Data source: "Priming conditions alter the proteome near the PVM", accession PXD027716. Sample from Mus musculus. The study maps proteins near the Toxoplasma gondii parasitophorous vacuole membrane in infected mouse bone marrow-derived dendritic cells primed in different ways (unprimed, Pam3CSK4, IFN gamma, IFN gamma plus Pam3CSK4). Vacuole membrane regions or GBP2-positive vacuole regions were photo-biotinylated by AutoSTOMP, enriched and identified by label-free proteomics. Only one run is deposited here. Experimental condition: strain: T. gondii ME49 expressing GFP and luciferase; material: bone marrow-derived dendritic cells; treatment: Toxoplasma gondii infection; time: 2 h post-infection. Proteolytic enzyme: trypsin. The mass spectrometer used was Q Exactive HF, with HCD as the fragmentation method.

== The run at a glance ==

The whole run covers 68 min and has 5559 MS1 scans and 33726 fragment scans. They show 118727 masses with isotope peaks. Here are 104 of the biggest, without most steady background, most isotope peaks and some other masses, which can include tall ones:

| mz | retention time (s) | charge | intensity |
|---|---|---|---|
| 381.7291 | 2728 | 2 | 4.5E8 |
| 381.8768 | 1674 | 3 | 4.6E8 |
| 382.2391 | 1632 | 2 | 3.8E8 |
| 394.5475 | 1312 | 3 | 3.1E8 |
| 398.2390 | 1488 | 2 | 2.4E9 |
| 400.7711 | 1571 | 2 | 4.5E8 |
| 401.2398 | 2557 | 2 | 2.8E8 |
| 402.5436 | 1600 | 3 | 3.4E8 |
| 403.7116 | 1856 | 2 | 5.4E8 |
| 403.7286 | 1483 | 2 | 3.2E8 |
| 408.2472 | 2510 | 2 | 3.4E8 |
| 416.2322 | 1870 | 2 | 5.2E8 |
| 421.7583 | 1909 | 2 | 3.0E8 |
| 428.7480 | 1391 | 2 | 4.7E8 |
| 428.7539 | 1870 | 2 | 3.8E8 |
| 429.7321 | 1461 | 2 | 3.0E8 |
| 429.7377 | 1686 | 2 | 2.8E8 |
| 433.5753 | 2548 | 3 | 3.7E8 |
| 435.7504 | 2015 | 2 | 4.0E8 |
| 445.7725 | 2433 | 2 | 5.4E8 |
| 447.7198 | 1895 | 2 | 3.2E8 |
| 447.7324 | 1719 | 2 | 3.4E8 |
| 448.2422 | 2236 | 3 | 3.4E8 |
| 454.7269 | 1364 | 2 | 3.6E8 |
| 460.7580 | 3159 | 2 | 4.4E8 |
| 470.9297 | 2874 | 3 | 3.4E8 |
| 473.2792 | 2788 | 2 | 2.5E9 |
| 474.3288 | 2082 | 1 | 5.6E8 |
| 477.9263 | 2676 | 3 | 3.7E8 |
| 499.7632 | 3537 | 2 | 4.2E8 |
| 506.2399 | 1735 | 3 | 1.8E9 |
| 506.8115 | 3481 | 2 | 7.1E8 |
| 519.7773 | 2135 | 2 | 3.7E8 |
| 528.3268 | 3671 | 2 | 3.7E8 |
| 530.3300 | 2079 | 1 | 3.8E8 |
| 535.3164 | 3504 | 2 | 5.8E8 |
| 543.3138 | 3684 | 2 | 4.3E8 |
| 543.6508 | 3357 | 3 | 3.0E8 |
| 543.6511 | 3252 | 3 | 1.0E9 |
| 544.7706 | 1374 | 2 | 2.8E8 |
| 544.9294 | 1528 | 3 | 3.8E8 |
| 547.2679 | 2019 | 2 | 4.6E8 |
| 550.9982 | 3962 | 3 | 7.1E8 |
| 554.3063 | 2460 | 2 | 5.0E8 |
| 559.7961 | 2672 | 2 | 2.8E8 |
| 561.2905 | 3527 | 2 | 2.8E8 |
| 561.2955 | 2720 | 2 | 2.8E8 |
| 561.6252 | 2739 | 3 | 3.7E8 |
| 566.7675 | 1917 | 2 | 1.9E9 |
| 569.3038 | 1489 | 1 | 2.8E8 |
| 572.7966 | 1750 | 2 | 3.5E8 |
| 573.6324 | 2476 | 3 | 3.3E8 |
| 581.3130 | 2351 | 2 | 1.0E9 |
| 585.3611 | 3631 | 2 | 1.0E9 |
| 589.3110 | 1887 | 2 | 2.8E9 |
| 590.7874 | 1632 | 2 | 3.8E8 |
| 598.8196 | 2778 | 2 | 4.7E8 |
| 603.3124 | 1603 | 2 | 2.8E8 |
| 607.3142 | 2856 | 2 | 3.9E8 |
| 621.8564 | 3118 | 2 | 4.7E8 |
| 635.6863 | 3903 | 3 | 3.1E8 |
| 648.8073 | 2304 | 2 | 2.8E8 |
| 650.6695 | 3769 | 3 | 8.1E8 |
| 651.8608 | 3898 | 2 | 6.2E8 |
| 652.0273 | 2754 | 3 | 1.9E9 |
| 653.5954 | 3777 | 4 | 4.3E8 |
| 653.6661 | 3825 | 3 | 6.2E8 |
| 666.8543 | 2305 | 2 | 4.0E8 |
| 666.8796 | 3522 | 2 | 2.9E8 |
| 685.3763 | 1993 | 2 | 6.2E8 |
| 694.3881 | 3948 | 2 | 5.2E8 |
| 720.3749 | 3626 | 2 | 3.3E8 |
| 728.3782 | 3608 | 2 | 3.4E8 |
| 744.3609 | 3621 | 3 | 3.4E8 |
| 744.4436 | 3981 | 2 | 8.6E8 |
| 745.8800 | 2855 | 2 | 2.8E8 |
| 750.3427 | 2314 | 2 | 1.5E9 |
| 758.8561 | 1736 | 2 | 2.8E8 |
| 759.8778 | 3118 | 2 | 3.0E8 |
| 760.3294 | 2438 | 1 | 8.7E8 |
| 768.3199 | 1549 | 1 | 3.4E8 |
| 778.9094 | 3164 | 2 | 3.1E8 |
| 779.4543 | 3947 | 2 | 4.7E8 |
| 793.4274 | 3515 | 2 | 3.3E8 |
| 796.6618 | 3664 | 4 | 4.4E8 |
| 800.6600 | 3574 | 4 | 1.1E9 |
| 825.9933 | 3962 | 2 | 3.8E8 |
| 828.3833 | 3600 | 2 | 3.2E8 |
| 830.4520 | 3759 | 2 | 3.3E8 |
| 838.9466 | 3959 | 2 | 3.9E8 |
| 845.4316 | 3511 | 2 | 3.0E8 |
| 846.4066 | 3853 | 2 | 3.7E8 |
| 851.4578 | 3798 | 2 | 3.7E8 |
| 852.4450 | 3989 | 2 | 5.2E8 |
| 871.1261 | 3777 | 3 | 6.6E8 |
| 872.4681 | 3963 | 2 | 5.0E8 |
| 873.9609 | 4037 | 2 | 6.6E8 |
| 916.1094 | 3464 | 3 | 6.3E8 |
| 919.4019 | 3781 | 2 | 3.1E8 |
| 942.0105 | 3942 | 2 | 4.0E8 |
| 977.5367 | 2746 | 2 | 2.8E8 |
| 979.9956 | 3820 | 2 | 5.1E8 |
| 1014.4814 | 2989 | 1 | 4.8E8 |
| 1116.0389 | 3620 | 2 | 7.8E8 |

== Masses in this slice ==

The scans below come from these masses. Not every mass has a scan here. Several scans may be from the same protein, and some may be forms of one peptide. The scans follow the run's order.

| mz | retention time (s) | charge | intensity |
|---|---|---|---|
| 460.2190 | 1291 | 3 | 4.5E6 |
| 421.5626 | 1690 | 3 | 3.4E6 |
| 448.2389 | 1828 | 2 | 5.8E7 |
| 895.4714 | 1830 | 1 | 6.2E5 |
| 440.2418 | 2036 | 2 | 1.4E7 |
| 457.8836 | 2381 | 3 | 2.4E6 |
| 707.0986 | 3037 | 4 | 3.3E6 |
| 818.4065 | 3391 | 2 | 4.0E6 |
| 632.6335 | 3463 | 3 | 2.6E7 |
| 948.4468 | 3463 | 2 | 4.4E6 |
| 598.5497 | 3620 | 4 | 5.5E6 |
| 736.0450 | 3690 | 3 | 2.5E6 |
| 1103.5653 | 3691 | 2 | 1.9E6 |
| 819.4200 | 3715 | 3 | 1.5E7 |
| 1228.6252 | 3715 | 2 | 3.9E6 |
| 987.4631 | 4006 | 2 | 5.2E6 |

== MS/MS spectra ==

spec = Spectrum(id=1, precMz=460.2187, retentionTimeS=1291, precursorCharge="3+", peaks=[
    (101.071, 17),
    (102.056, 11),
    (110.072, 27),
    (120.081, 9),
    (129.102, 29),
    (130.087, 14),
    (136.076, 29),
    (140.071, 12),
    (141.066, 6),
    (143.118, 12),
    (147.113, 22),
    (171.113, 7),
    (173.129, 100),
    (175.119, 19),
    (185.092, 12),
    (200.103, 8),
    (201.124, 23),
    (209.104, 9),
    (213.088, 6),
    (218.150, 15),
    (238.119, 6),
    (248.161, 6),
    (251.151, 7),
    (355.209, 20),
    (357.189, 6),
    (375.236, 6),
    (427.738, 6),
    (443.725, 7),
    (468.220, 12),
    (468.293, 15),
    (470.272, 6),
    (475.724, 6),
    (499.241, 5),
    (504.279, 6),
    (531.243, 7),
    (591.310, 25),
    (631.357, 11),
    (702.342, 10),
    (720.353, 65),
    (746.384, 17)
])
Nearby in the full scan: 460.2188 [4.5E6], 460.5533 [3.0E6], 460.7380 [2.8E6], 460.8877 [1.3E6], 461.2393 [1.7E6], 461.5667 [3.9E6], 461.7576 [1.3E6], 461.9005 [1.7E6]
Best match: QTAQGM[Oxidation]DYLHAK
P(correct): 99%
From: Serine/threonine-protein kinase A-Raf (Araf, P04627) (or a close relative)
Annotation:
| m/z | ion |
|---|---|
| 147.113 | y1 +K |
| 218.150 | y2 +A |
| 355.209 | y3 +H |
| 468.293 | y4 +L |
| 631.357 | y5 +Y |
| 746.384 | y6 +D |
| 475.724 | y8++ +GM[Oxidation] |
| 129.102 | y1-H2O |
| 130.087 | y1-NH3 |
| 201.124 | y2-NH3 |
| 443.725 | y8-CH4SO++ |
| 531.243 | y9-NH3++ |
| 213.088 | b2-NH3 |
| 468.220 | b5-H2O |
| 101.071 | a1 |
| 110.072 | imm H |
| 136.076 | imm Y |

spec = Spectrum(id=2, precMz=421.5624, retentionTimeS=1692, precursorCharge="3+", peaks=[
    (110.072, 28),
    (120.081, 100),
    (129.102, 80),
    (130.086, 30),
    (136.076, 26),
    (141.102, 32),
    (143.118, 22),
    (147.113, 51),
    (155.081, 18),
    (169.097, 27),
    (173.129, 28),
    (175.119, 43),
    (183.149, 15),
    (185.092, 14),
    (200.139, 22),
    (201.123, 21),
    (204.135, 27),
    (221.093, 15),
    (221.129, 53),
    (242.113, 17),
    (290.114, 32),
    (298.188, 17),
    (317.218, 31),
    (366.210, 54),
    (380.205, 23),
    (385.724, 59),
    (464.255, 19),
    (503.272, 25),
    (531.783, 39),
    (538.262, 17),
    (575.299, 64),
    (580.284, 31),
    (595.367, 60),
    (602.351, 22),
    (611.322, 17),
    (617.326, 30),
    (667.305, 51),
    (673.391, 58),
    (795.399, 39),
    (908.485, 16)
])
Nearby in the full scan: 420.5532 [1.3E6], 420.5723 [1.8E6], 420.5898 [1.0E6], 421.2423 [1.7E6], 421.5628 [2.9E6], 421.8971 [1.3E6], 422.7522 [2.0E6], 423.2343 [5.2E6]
Best match: LSGPLKEEYAR
P(correct): 99%
From: Phosphomevalonate kinase (Pmvk, Q9D1G2)
Annotation:
| m/z | ion |
|---|---|
| 175.119 | y1 +R |
| 538.262 | y4 +EYA |
| 667.305 | y5 +E |
| 795.399 | y6 +K |
| 908.485 | y7 +L |
| 503.272 | y8++ +P |
| 531.783 | y9++ +G |
| 575.299 | y10++ +S |
| 201.123 | b2 +LS |
| 173.129 | a2 |
| 242.113 | SGP internal |
| 136.076 | imm Y |

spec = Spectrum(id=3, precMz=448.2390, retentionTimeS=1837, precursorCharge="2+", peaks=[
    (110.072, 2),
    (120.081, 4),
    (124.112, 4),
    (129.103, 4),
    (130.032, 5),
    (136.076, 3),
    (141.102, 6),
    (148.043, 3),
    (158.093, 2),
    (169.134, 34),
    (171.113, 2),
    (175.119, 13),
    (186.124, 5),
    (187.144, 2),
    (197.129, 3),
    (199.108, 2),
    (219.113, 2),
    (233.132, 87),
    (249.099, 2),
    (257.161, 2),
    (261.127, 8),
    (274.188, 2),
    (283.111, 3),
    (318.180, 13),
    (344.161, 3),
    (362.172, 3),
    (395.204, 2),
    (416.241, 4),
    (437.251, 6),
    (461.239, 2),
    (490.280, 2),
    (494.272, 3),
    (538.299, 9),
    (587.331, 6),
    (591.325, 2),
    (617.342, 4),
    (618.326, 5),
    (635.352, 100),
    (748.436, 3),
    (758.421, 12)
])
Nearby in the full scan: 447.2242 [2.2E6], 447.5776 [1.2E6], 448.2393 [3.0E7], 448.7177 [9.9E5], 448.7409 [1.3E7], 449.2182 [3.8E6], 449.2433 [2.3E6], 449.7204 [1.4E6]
Best match: M[Oxidation]LPTYVR
P(correct): 99%
From: Hexokinase-3 (Hk3, Q3TRM8) (or a close relative)
Annotation:
| m/z | ion |
|---|---|
| 175.119 | y1 +R |
| 274.188 | y2 +V |
| 437.251 | y3 +Y |
| 538.299 | y4 +T |
| 635.352 | y5 +P |
| 318.180 | y5++ |
| 748.436 | y6 +L |
| 261.127 | b2 +M[Oxidation]L |
| 158.093 | y1-NH3 |
| 257.161 | y2-NH3 |
| 617.342 | y5-H2O |
| 618.326 | y5-NH3 |
| 197.129 | b2-CH4SO |
| 233.132 | a2 |
| 416.241 | p-CH4SO++ |
| 171.113 | PT-CO internal |
| 199.108 | PT internal |
| 344.161 | PTY-H2O internal |
| 362.172 | PTY internal |
| 461.239 | PTYV internal |
| 136.076 | imm Y |

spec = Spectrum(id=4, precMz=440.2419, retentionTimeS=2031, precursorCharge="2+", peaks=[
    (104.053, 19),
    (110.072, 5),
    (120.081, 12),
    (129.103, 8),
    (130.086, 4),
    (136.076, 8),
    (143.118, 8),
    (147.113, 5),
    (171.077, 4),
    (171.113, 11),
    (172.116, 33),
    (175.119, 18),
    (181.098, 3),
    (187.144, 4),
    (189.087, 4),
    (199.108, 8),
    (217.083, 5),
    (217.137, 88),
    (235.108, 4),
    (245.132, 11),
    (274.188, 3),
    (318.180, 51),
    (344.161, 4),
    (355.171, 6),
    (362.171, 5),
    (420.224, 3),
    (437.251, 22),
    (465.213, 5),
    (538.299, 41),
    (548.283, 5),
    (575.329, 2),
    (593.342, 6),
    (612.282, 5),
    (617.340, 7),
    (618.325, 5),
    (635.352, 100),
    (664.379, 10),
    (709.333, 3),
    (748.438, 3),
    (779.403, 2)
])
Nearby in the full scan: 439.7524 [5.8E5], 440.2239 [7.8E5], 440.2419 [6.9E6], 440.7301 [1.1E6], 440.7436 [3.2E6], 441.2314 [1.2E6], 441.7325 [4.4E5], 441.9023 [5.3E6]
Against scan 3, this peptide measures about 15.99 Da lighter. Recurring here: scan 3's y1, y2, y3, y4, y5, y5++ and y6. Shifted by that mass: scan 3's b2 to 245.132.
Best match: MLPTYVR
P(correct): 99%
From: Hexokinase-3 (Hk3, Q3TRM8) (or a close relative)
Annotation:
| m/z | ion |
|---|---|
| 175.119 | y1 +R |
| 274.188 | y2 +V |
| 437.251 | y3 +Y |
| 538.299 | y4 +T |
| 635.352 | y5 +P |
| 318.180 | y5++ |
| 748.438 | y6 +L |
| 245.132 | b2 +ML |
| 420.224 | y3-NH3 |
| 617.340 | y5-H2O |
| 618.325 | y5-NH3 |
| 217.137 | a2 |
| 171.113 | PT-CO internal |
| 181.098 | PT-H2O internal |
| 199.108 | PT internal |
| 344.161 | PTY-H2O internal |
| 362.171 | PTY internal |
| 104.053 | imm M |
| 136.076 | imm Y |

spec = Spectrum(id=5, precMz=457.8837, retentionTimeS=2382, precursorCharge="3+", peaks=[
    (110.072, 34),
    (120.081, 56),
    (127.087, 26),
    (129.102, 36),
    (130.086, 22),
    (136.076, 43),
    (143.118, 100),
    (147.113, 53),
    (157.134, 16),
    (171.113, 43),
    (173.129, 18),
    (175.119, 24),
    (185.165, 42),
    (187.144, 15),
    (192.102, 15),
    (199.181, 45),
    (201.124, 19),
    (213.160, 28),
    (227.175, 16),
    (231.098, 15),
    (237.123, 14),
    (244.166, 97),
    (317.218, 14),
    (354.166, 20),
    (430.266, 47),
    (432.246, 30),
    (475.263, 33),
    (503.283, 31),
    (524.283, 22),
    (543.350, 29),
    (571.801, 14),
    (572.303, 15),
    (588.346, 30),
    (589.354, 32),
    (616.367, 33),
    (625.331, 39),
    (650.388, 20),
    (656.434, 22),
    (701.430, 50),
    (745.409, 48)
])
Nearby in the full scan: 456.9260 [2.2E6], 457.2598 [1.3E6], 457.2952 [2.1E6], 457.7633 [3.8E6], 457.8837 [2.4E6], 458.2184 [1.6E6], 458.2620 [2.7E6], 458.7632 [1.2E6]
Best match: M[Oxidation]FSDHLTSYVR
P(correct): 80%
Other possibilities: anything else (20%)
From: Protein phosphatase 1 regulatory subunit 21 (Ppp1r21, Q3TDD9), if the peptide is right
Annotation:
| m/z | ion |
|---|---|
| 175.119 | y1 +R |
| 524.283 | y4 +SYV |
| 625.331 | y5 +T |
| 110.072 | imm H |
| 120.081 | imm F |
| 136.076 | imm Y |

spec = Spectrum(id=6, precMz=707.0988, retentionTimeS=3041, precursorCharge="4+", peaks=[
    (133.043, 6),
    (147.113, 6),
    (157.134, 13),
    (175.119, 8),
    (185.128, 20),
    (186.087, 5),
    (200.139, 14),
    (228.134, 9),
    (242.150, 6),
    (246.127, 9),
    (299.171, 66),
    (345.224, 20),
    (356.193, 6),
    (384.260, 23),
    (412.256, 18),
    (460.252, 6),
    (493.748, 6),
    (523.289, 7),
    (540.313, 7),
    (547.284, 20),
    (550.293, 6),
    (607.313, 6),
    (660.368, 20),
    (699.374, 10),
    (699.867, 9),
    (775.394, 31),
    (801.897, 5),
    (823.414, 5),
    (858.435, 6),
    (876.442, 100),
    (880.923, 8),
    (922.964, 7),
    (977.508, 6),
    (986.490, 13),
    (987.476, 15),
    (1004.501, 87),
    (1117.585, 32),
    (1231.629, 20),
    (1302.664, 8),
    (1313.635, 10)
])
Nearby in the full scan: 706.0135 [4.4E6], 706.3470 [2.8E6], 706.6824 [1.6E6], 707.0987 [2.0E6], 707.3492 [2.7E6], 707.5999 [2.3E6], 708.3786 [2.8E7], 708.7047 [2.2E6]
Best match: ASVC[Carbamidomethyl]PHEGVPRPSGSLELEC[Carbamidomethyl]LQQFK
P(correct): 60%
Other possibilities: anything else (40%)
From: Hexokinase-3 (Hk3, Q3TRM8), if the peptide is right
Annotation:
| m/z | ion |
|---|---|
| 147.113 | y1 +K |
| 550.293 | y4 +QQF |
| 823.414 | y6 +C[Carbamidomethyl]L |
| 880.923 | b17++ |
| 133.043 | imm C(cam) |

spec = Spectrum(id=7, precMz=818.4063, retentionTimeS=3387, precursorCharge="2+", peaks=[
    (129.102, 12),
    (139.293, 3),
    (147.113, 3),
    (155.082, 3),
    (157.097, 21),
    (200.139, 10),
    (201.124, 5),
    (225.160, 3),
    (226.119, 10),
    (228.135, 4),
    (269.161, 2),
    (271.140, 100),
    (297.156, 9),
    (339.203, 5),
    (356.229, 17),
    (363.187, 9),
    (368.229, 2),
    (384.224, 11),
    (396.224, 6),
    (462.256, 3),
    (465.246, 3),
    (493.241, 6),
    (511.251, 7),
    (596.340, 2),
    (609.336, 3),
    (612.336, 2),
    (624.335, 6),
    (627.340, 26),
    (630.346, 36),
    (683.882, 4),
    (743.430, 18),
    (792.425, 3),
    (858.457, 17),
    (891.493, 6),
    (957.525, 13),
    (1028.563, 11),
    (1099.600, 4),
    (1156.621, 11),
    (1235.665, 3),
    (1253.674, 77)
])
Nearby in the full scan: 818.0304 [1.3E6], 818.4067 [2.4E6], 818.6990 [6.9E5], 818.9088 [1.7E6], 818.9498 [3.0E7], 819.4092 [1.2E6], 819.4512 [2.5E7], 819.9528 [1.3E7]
Best match: PSGSLELEC[Carbamidomethyl]LQQFK
P(correct): 35%
Other possibilities: anything else (65%)
From: Hexokinase-3 (Hk3, Q3TRM8), if the peptide is right
Annotation:
| m/z | ion |
|---|---|
| 147.113 | y1 +K |
| 129.102 | y1-H2O |
| 157.097 | a2 |

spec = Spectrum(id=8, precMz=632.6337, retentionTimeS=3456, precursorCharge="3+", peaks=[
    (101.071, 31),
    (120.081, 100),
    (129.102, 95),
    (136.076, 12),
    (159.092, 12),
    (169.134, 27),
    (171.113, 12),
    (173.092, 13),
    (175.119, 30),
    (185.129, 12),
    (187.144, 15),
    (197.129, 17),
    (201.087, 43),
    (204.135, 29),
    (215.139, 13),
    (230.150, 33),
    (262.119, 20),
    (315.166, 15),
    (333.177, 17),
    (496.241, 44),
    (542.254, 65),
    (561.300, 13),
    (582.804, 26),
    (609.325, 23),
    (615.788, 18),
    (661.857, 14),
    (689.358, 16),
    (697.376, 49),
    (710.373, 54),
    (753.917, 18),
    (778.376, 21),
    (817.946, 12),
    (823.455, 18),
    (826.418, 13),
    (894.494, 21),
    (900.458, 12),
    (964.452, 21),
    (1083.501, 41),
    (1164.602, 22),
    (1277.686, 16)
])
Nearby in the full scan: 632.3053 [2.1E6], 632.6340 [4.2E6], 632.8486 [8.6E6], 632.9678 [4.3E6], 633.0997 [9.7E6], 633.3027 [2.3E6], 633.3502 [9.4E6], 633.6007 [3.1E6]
Best match: LGFNFSFPC[Carbamidomethyl]HQTGLDR
P(correct): 90%
From: Hexokinase-3 (Hk3, Q3TRM8)
Annotation:
| m/z | ion |
|---|---|
| 175.119 | y1 +R |
| 561.300 | y5 |
| 689.358 | y6 +Q |
| 826.418 | y7 +H |
| 1083.501 | y9 +PC[Carbamidomethyl] |
| 542.254 | y9++ |
| 615.788 | y10++ +F |
| 171.113 | b2 +LG |
| 101.071 | imm Q |
| 120.081 | imm F |
Probably co-isolated: TKPVTGNLRPEEALQALTIYEGK, 4+, precursor 632.85. Ions: y2 204.135, b2 230.150, y3 333.177, y4 496.241, y5 609.325, y6 710.373, y7 823.455, y8 894.494

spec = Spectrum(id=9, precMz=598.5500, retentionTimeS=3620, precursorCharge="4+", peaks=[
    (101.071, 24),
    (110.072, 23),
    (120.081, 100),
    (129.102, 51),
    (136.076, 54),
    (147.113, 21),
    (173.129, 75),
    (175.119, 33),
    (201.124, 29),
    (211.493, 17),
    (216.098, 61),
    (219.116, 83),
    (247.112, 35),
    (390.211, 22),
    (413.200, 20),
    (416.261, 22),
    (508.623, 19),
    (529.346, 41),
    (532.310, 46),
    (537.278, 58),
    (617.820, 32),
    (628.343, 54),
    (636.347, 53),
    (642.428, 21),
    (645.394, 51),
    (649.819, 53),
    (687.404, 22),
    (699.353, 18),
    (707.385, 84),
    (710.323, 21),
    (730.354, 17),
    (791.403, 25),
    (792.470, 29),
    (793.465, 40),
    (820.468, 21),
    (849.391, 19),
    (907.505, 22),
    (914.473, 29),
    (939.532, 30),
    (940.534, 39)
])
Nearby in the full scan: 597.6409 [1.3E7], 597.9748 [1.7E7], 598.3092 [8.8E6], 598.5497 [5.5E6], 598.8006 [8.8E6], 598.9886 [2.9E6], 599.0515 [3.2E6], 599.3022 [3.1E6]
Best match: TNYTSVLTNVGAALHGFHDVM[Oxidation]K
P(correct): 60%
Other possibilities: anything else (40%)
From: Protein phosphatase 1 regulatory subunit 21 (Ppp1r21, Q3TDD9), if the peptide is right
Annotation:
| m/z | ion |
|---|---|
| 147.113 | y1 +K |
| 849.391 | y7 |
| 649.819 | y12++ |
| 699.353 | y13++ +V |
| 216.098 | b2 +TN |
| 129.102 | y1-H2O |
| 617.820 | y12-CH4SO++ |
| 791.403 | b16-H2O++ |
| 110.072 | imm H |
| 120.081 | imm F |
| 136.076 | imm Y |

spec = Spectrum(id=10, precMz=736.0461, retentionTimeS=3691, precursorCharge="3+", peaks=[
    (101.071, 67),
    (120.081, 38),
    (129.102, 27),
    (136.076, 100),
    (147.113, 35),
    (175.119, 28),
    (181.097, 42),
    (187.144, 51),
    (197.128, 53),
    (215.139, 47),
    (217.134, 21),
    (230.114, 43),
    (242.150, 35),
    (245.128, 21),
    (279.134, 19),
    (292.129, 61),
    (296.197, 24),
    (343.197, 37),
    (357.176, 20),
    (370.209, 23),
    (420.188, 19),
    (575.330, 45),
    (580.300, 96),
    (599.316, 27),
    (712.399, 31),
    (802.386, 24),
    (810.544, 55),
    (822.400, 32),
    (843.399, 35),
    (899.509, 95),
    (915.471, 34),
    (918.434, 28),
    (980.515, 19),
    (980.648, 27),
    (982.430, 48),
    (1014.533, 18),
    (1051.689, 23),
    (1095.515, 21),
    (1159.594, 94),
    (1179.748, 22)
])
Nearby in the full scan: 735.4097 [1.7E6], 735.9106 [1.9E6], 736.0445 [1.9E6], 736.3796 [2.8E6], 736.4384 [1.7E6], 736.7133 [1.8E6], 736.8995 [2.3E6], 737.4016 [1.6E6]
Best match: TQLQQIQASLLC[Carbamidomethyl]SM[Oxidation]EQALK
P(correct): 90%
From: Hexokinase-3 (Hk3, Q3TRM8)
Annotation:
| m/z | ion |
|---|---|
| 147.113 | y1 +K |
| 822.400 | y7 |
| 982.430 | y8 +C[Carbamidomethyl] |
| 1095.515 | y9 +L |
| 230.114 | b2 +TQ |
| 343.197 | b3 +L |
| 599.316 | b5 +QQ |
| 712.399 | b6 +I |
| 129.102 | y1-H2O |
| 918.434 | y8-CH4SO |
| 980.515 | b9-H2O |
| 101.071 | imm Q |
Probably co-isolated: YQQAGLPLIVLAGK, 2+, precursor 735.94. Ions: b2 292.129, b3 420.188, y8 810.544, y10 980.648, y11 1051.689, y12 1179.748

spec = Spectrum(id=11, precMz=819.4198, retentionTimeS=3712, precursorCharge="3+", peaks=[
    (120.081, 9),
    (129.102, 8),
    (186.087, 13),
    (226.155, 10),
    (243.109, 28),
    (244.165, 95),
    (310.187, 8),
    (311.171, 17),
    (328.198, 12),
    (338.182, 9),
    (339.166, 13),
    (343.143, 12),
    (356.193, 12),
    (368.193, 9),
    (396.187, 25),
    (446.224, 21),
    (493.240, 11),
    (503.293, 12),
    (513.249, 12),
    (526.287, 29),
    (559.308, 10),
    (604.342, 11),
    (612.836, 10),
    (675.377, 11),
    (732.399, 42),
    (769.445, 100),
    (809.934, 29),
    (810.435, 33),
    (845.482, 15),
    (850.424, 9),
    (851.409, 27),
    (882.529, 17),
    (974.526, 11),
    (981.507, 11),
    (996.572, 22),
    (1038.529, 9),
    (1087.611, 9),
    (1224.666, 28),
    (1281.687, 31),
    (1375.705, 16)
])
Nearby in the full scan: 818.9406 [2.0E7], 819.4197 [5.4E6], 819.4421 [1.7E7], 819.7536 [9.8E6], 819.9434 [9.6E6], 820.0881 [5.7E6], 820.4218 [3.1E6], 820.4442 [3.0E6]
Best match: STPHGTEQGDFLVLELGATGASLR
P(correct): 90%
From: Hexokinase-3 (Hk3, Q3TRM8)
Annotation:
| m/z | ion |
|---|---|
| 503.293 | y5 |
| 604.342 | y6 +T |
| 675.377 | y7 +A |
| 732.399 | y8 +G |
| 845.482 | y9 +L |
| 974.526 | y10 +E |
| 1087.611 | y11 +L |
| 120.081 | imm F |

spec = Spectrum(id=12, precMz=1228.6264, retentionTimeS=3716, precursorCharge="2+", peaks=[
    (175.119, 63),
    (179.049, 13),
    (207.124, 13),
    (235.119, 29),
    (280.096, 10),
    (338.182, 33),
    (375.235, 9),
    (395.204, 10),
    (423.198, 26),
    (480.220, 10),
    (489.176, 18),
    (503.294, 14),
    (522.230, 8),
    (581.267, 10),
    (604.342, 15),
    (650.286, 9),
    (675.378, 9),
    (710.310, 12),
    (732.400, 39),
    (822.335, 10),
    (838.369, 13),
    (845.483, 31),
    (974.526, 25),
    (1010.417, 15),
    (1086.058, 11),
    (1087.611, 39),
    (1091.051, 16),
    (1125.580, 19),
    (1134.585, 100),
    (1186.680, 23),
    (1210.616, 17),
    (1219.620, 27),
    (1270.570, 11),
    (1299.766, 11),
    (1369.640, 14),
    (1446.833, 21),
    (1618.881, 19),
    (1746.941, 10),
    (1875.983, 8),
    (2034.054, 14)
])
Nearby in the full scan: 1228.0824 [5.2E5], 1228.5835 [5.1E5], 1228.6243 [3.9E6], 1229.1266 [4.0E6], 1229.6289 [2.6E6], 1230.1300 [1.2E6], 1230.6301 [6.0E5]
Same neutral mass as scan 11, at another charge and at about the same time. Shared peaks include that scan's y5, y6, y7, y8, y9, y10 and y11.
Best match: STPHGTEQGDFLVLELGATGASLR
P(correct): 99%
From: Hexokinase-3 (Hk3, Q3TRM8)
Annotation:
| m/z | ion |
|---|---|
| 175.119 | y1 +R |
| 375.235 | y3 +SL |
| 503.294 | y5 +GA |
| 604.342 | y6 +T |
| 675.378 | y7 +A |
| 732.400 | y8 +G |
| 845.483 | y9 +L |
| 974.526 | y10 +E |
| 1087.611 | y11 +L |
| 1186.680 | y12 +V |
| 1299.766 | y13 +L |
| 1446.833 | y14 +F |
| 1618.881 | y16 +GD |
| 1746.941 | y17 +Q |
| 1875.983 | y18 +E |
| 2034.054 | y20 +GT |
| 1086.058 | y21++ +H |
| 1134.585 | y22++ +P |
| 423.198 | b4 |
| 480.220 | b5 +G |
| 581.267 | b6 +T |
| 710.310 | b7 +E |
| 838.369 | b8 +Q |
| 1010.417 | b10 +GD |
| 1270.570 | b12 +FL |
| 1369.640 | b13 +V |
| 1125.580 | y22-H2O++ |
| 395.204 | a4 |
| 1219.620 | p-H2O++ |
| 207.124 | PH-CO internal |
| 235.119 | PH internal |
| 522.230 | PHGTE internal |
| 650.286 | PHGTEQ internal |

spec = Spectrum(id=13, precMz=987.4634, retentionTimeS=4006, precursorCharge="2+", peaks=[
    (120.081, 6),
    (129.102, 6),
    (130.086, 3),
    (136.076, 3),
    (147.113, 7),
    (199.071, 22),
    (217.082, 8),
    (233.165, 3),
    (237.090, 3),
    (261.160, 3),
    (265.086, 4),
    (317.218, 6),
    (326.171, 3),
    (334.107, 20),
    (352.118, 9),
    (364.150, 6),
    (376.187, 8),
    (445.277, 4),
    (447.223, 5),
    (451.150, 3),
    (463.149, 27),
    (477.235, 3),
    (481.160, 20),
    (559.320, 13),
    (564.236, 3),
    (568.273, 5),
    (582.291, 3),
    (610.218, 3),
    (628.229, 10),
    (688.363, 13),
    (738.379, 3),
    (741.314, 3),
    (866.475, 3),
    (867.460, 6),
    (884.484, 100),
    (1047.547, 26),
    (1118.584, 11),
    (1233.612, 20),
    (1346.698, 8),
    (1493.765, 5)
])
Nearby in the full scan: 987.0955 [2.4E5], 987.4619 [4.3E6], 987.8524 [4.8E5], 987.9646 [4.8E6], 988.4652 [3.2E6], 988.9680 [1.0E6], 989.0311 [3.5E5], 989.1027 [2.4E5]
Best match: C[Trioxidation]LSEFLDAYPVENQGLK
P(correct): 85%
Other possibilities: anything else (15%)
From: Hexokinase-3 (Hk3, Q3TRM8)
Annotation:
| m/z | ion |
|---|---|
| 147.113 | y1 +K |
| 317.218 | y3 +GL |
| 445.277 | y4 +Q |
| 559.320 | y5 +N |
| 688.363 | y6 +E |
| 884.484 | y8 +PV |
| 1047.547 | y9 +Y |
| 1118.584 | y10 +A |
| 1233.612 | y11 +D |
| 1346.698 | y12 +L |
| 1493.765 | y13 +F |
| 265.086 | b2 +C[Trioxidation]L |
| 352.118 | b3 +S |
| 481.160 | b4 +E |
| 628.229 | b5 +F |
| 741.314 | b6 +L |
| 129.102 | y1-H2O |
| 130.086 | y1-NH3 |
| 866.475 | y8-H2O |
| 867.460 | y8-NH3 |
| 738.379 | y13-H2O++ |
| 334.107 | b3-H2O |
| 463.149 | b4-H2O |
| 610.218 | b5-H2O |
| 237.090 | a2 |
| 199.071 | SE-H2O internal |
| 217.082 | SE internal |
| 233.165 | FL-CO internal |
| 261.160 | FL internal |
| 326.171 | PVE internal |
| 364.150 | SEF internal |
| 376.187 | FLD internal |
| 447.223 | FLDA internal |
| 477.235 | LSEF internal |
| 568.273 | PVENQ internal |
| 120.081 | imm F |
| 136.076 | imm Y |

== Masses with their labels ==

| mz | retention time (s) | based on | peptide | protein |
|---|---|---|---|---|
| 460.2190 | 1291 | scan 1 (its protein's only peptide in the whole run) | QTAQGM[Oxidation]DYLHAK | Araf (or a close relative) (rests on one peptide) |
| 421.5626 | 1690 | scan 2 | LSGPLKEEYAR | Pmvk |
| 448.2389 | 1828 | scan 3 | M[Oxidation]LPTYVR | Hk3 (or a close relative) |
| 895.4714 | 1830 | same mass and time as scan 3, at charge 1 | M[Oxidation]LPTYVR | Hk3 (or a close relative) |
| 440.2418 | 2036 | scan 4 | MLPTYVR | Hk3 (or a close relative) |
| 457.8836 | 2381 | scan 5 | M[Oxidation]FSDHLTSYVR (uncertain) | Ppp1r21, if the peptide is right |
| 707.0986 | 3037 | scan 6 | ASVC[Carbamidomethyl]PHEGVPRPSGSLELEC[Carbamidomethyl]LQQFK (uncertain) | Hk3, if the peptide is right |
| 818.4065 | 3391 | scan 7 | PSGSLELEC[Carbamidomethyl]LQQFK (only a guess) | Hk3, if the peptide is right |
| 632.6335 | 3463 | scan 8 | LGFNFSFPC[Carbamidomethyl]HQTGLDR | Hk3 |
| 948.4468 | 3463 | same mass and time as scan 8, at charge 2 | LGFNFSFPC[Carbamidomethyl]HQTGLDR | Hk3 |
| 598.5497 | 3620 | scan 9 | TNYTSVLTNVGAALHGFHDVM[Oxidation]K (uncertain) | Ppp1r21, if the peptide is right |
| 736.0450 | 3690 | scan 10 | TQLQQIQASLLC[Carbamidomethyl]SM[Oxidation]EQALK | Hk3 |
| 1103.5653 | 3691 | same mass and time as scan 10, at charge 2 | TQLQQIQASLLC[Carbamidomethyl]SM[Oxidation]EQALK | Hk3 |
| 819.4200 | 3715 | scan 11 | STPHGTEQGDFLVLELGATGASLR | Hk3 |
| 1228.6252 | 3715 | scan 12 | STPHGTEQGDFLVLELGATGASLR | Hk3 |
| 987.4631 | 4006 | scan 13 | C[Trioxidation]LSEFLDAYPVENQGLK | Hk3 |

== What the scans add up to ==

- Scans 3, 4, 8, 10, 11, 12 and 13: 5 peptides of Hexokinase-3 (Hk3, Q3TRM8). These scans cover residues 43-61, 72-102 and 144-176 of its 922 residues. 1 of the peptides could also come from a close relative. Scans 6 and 7 may belong here too.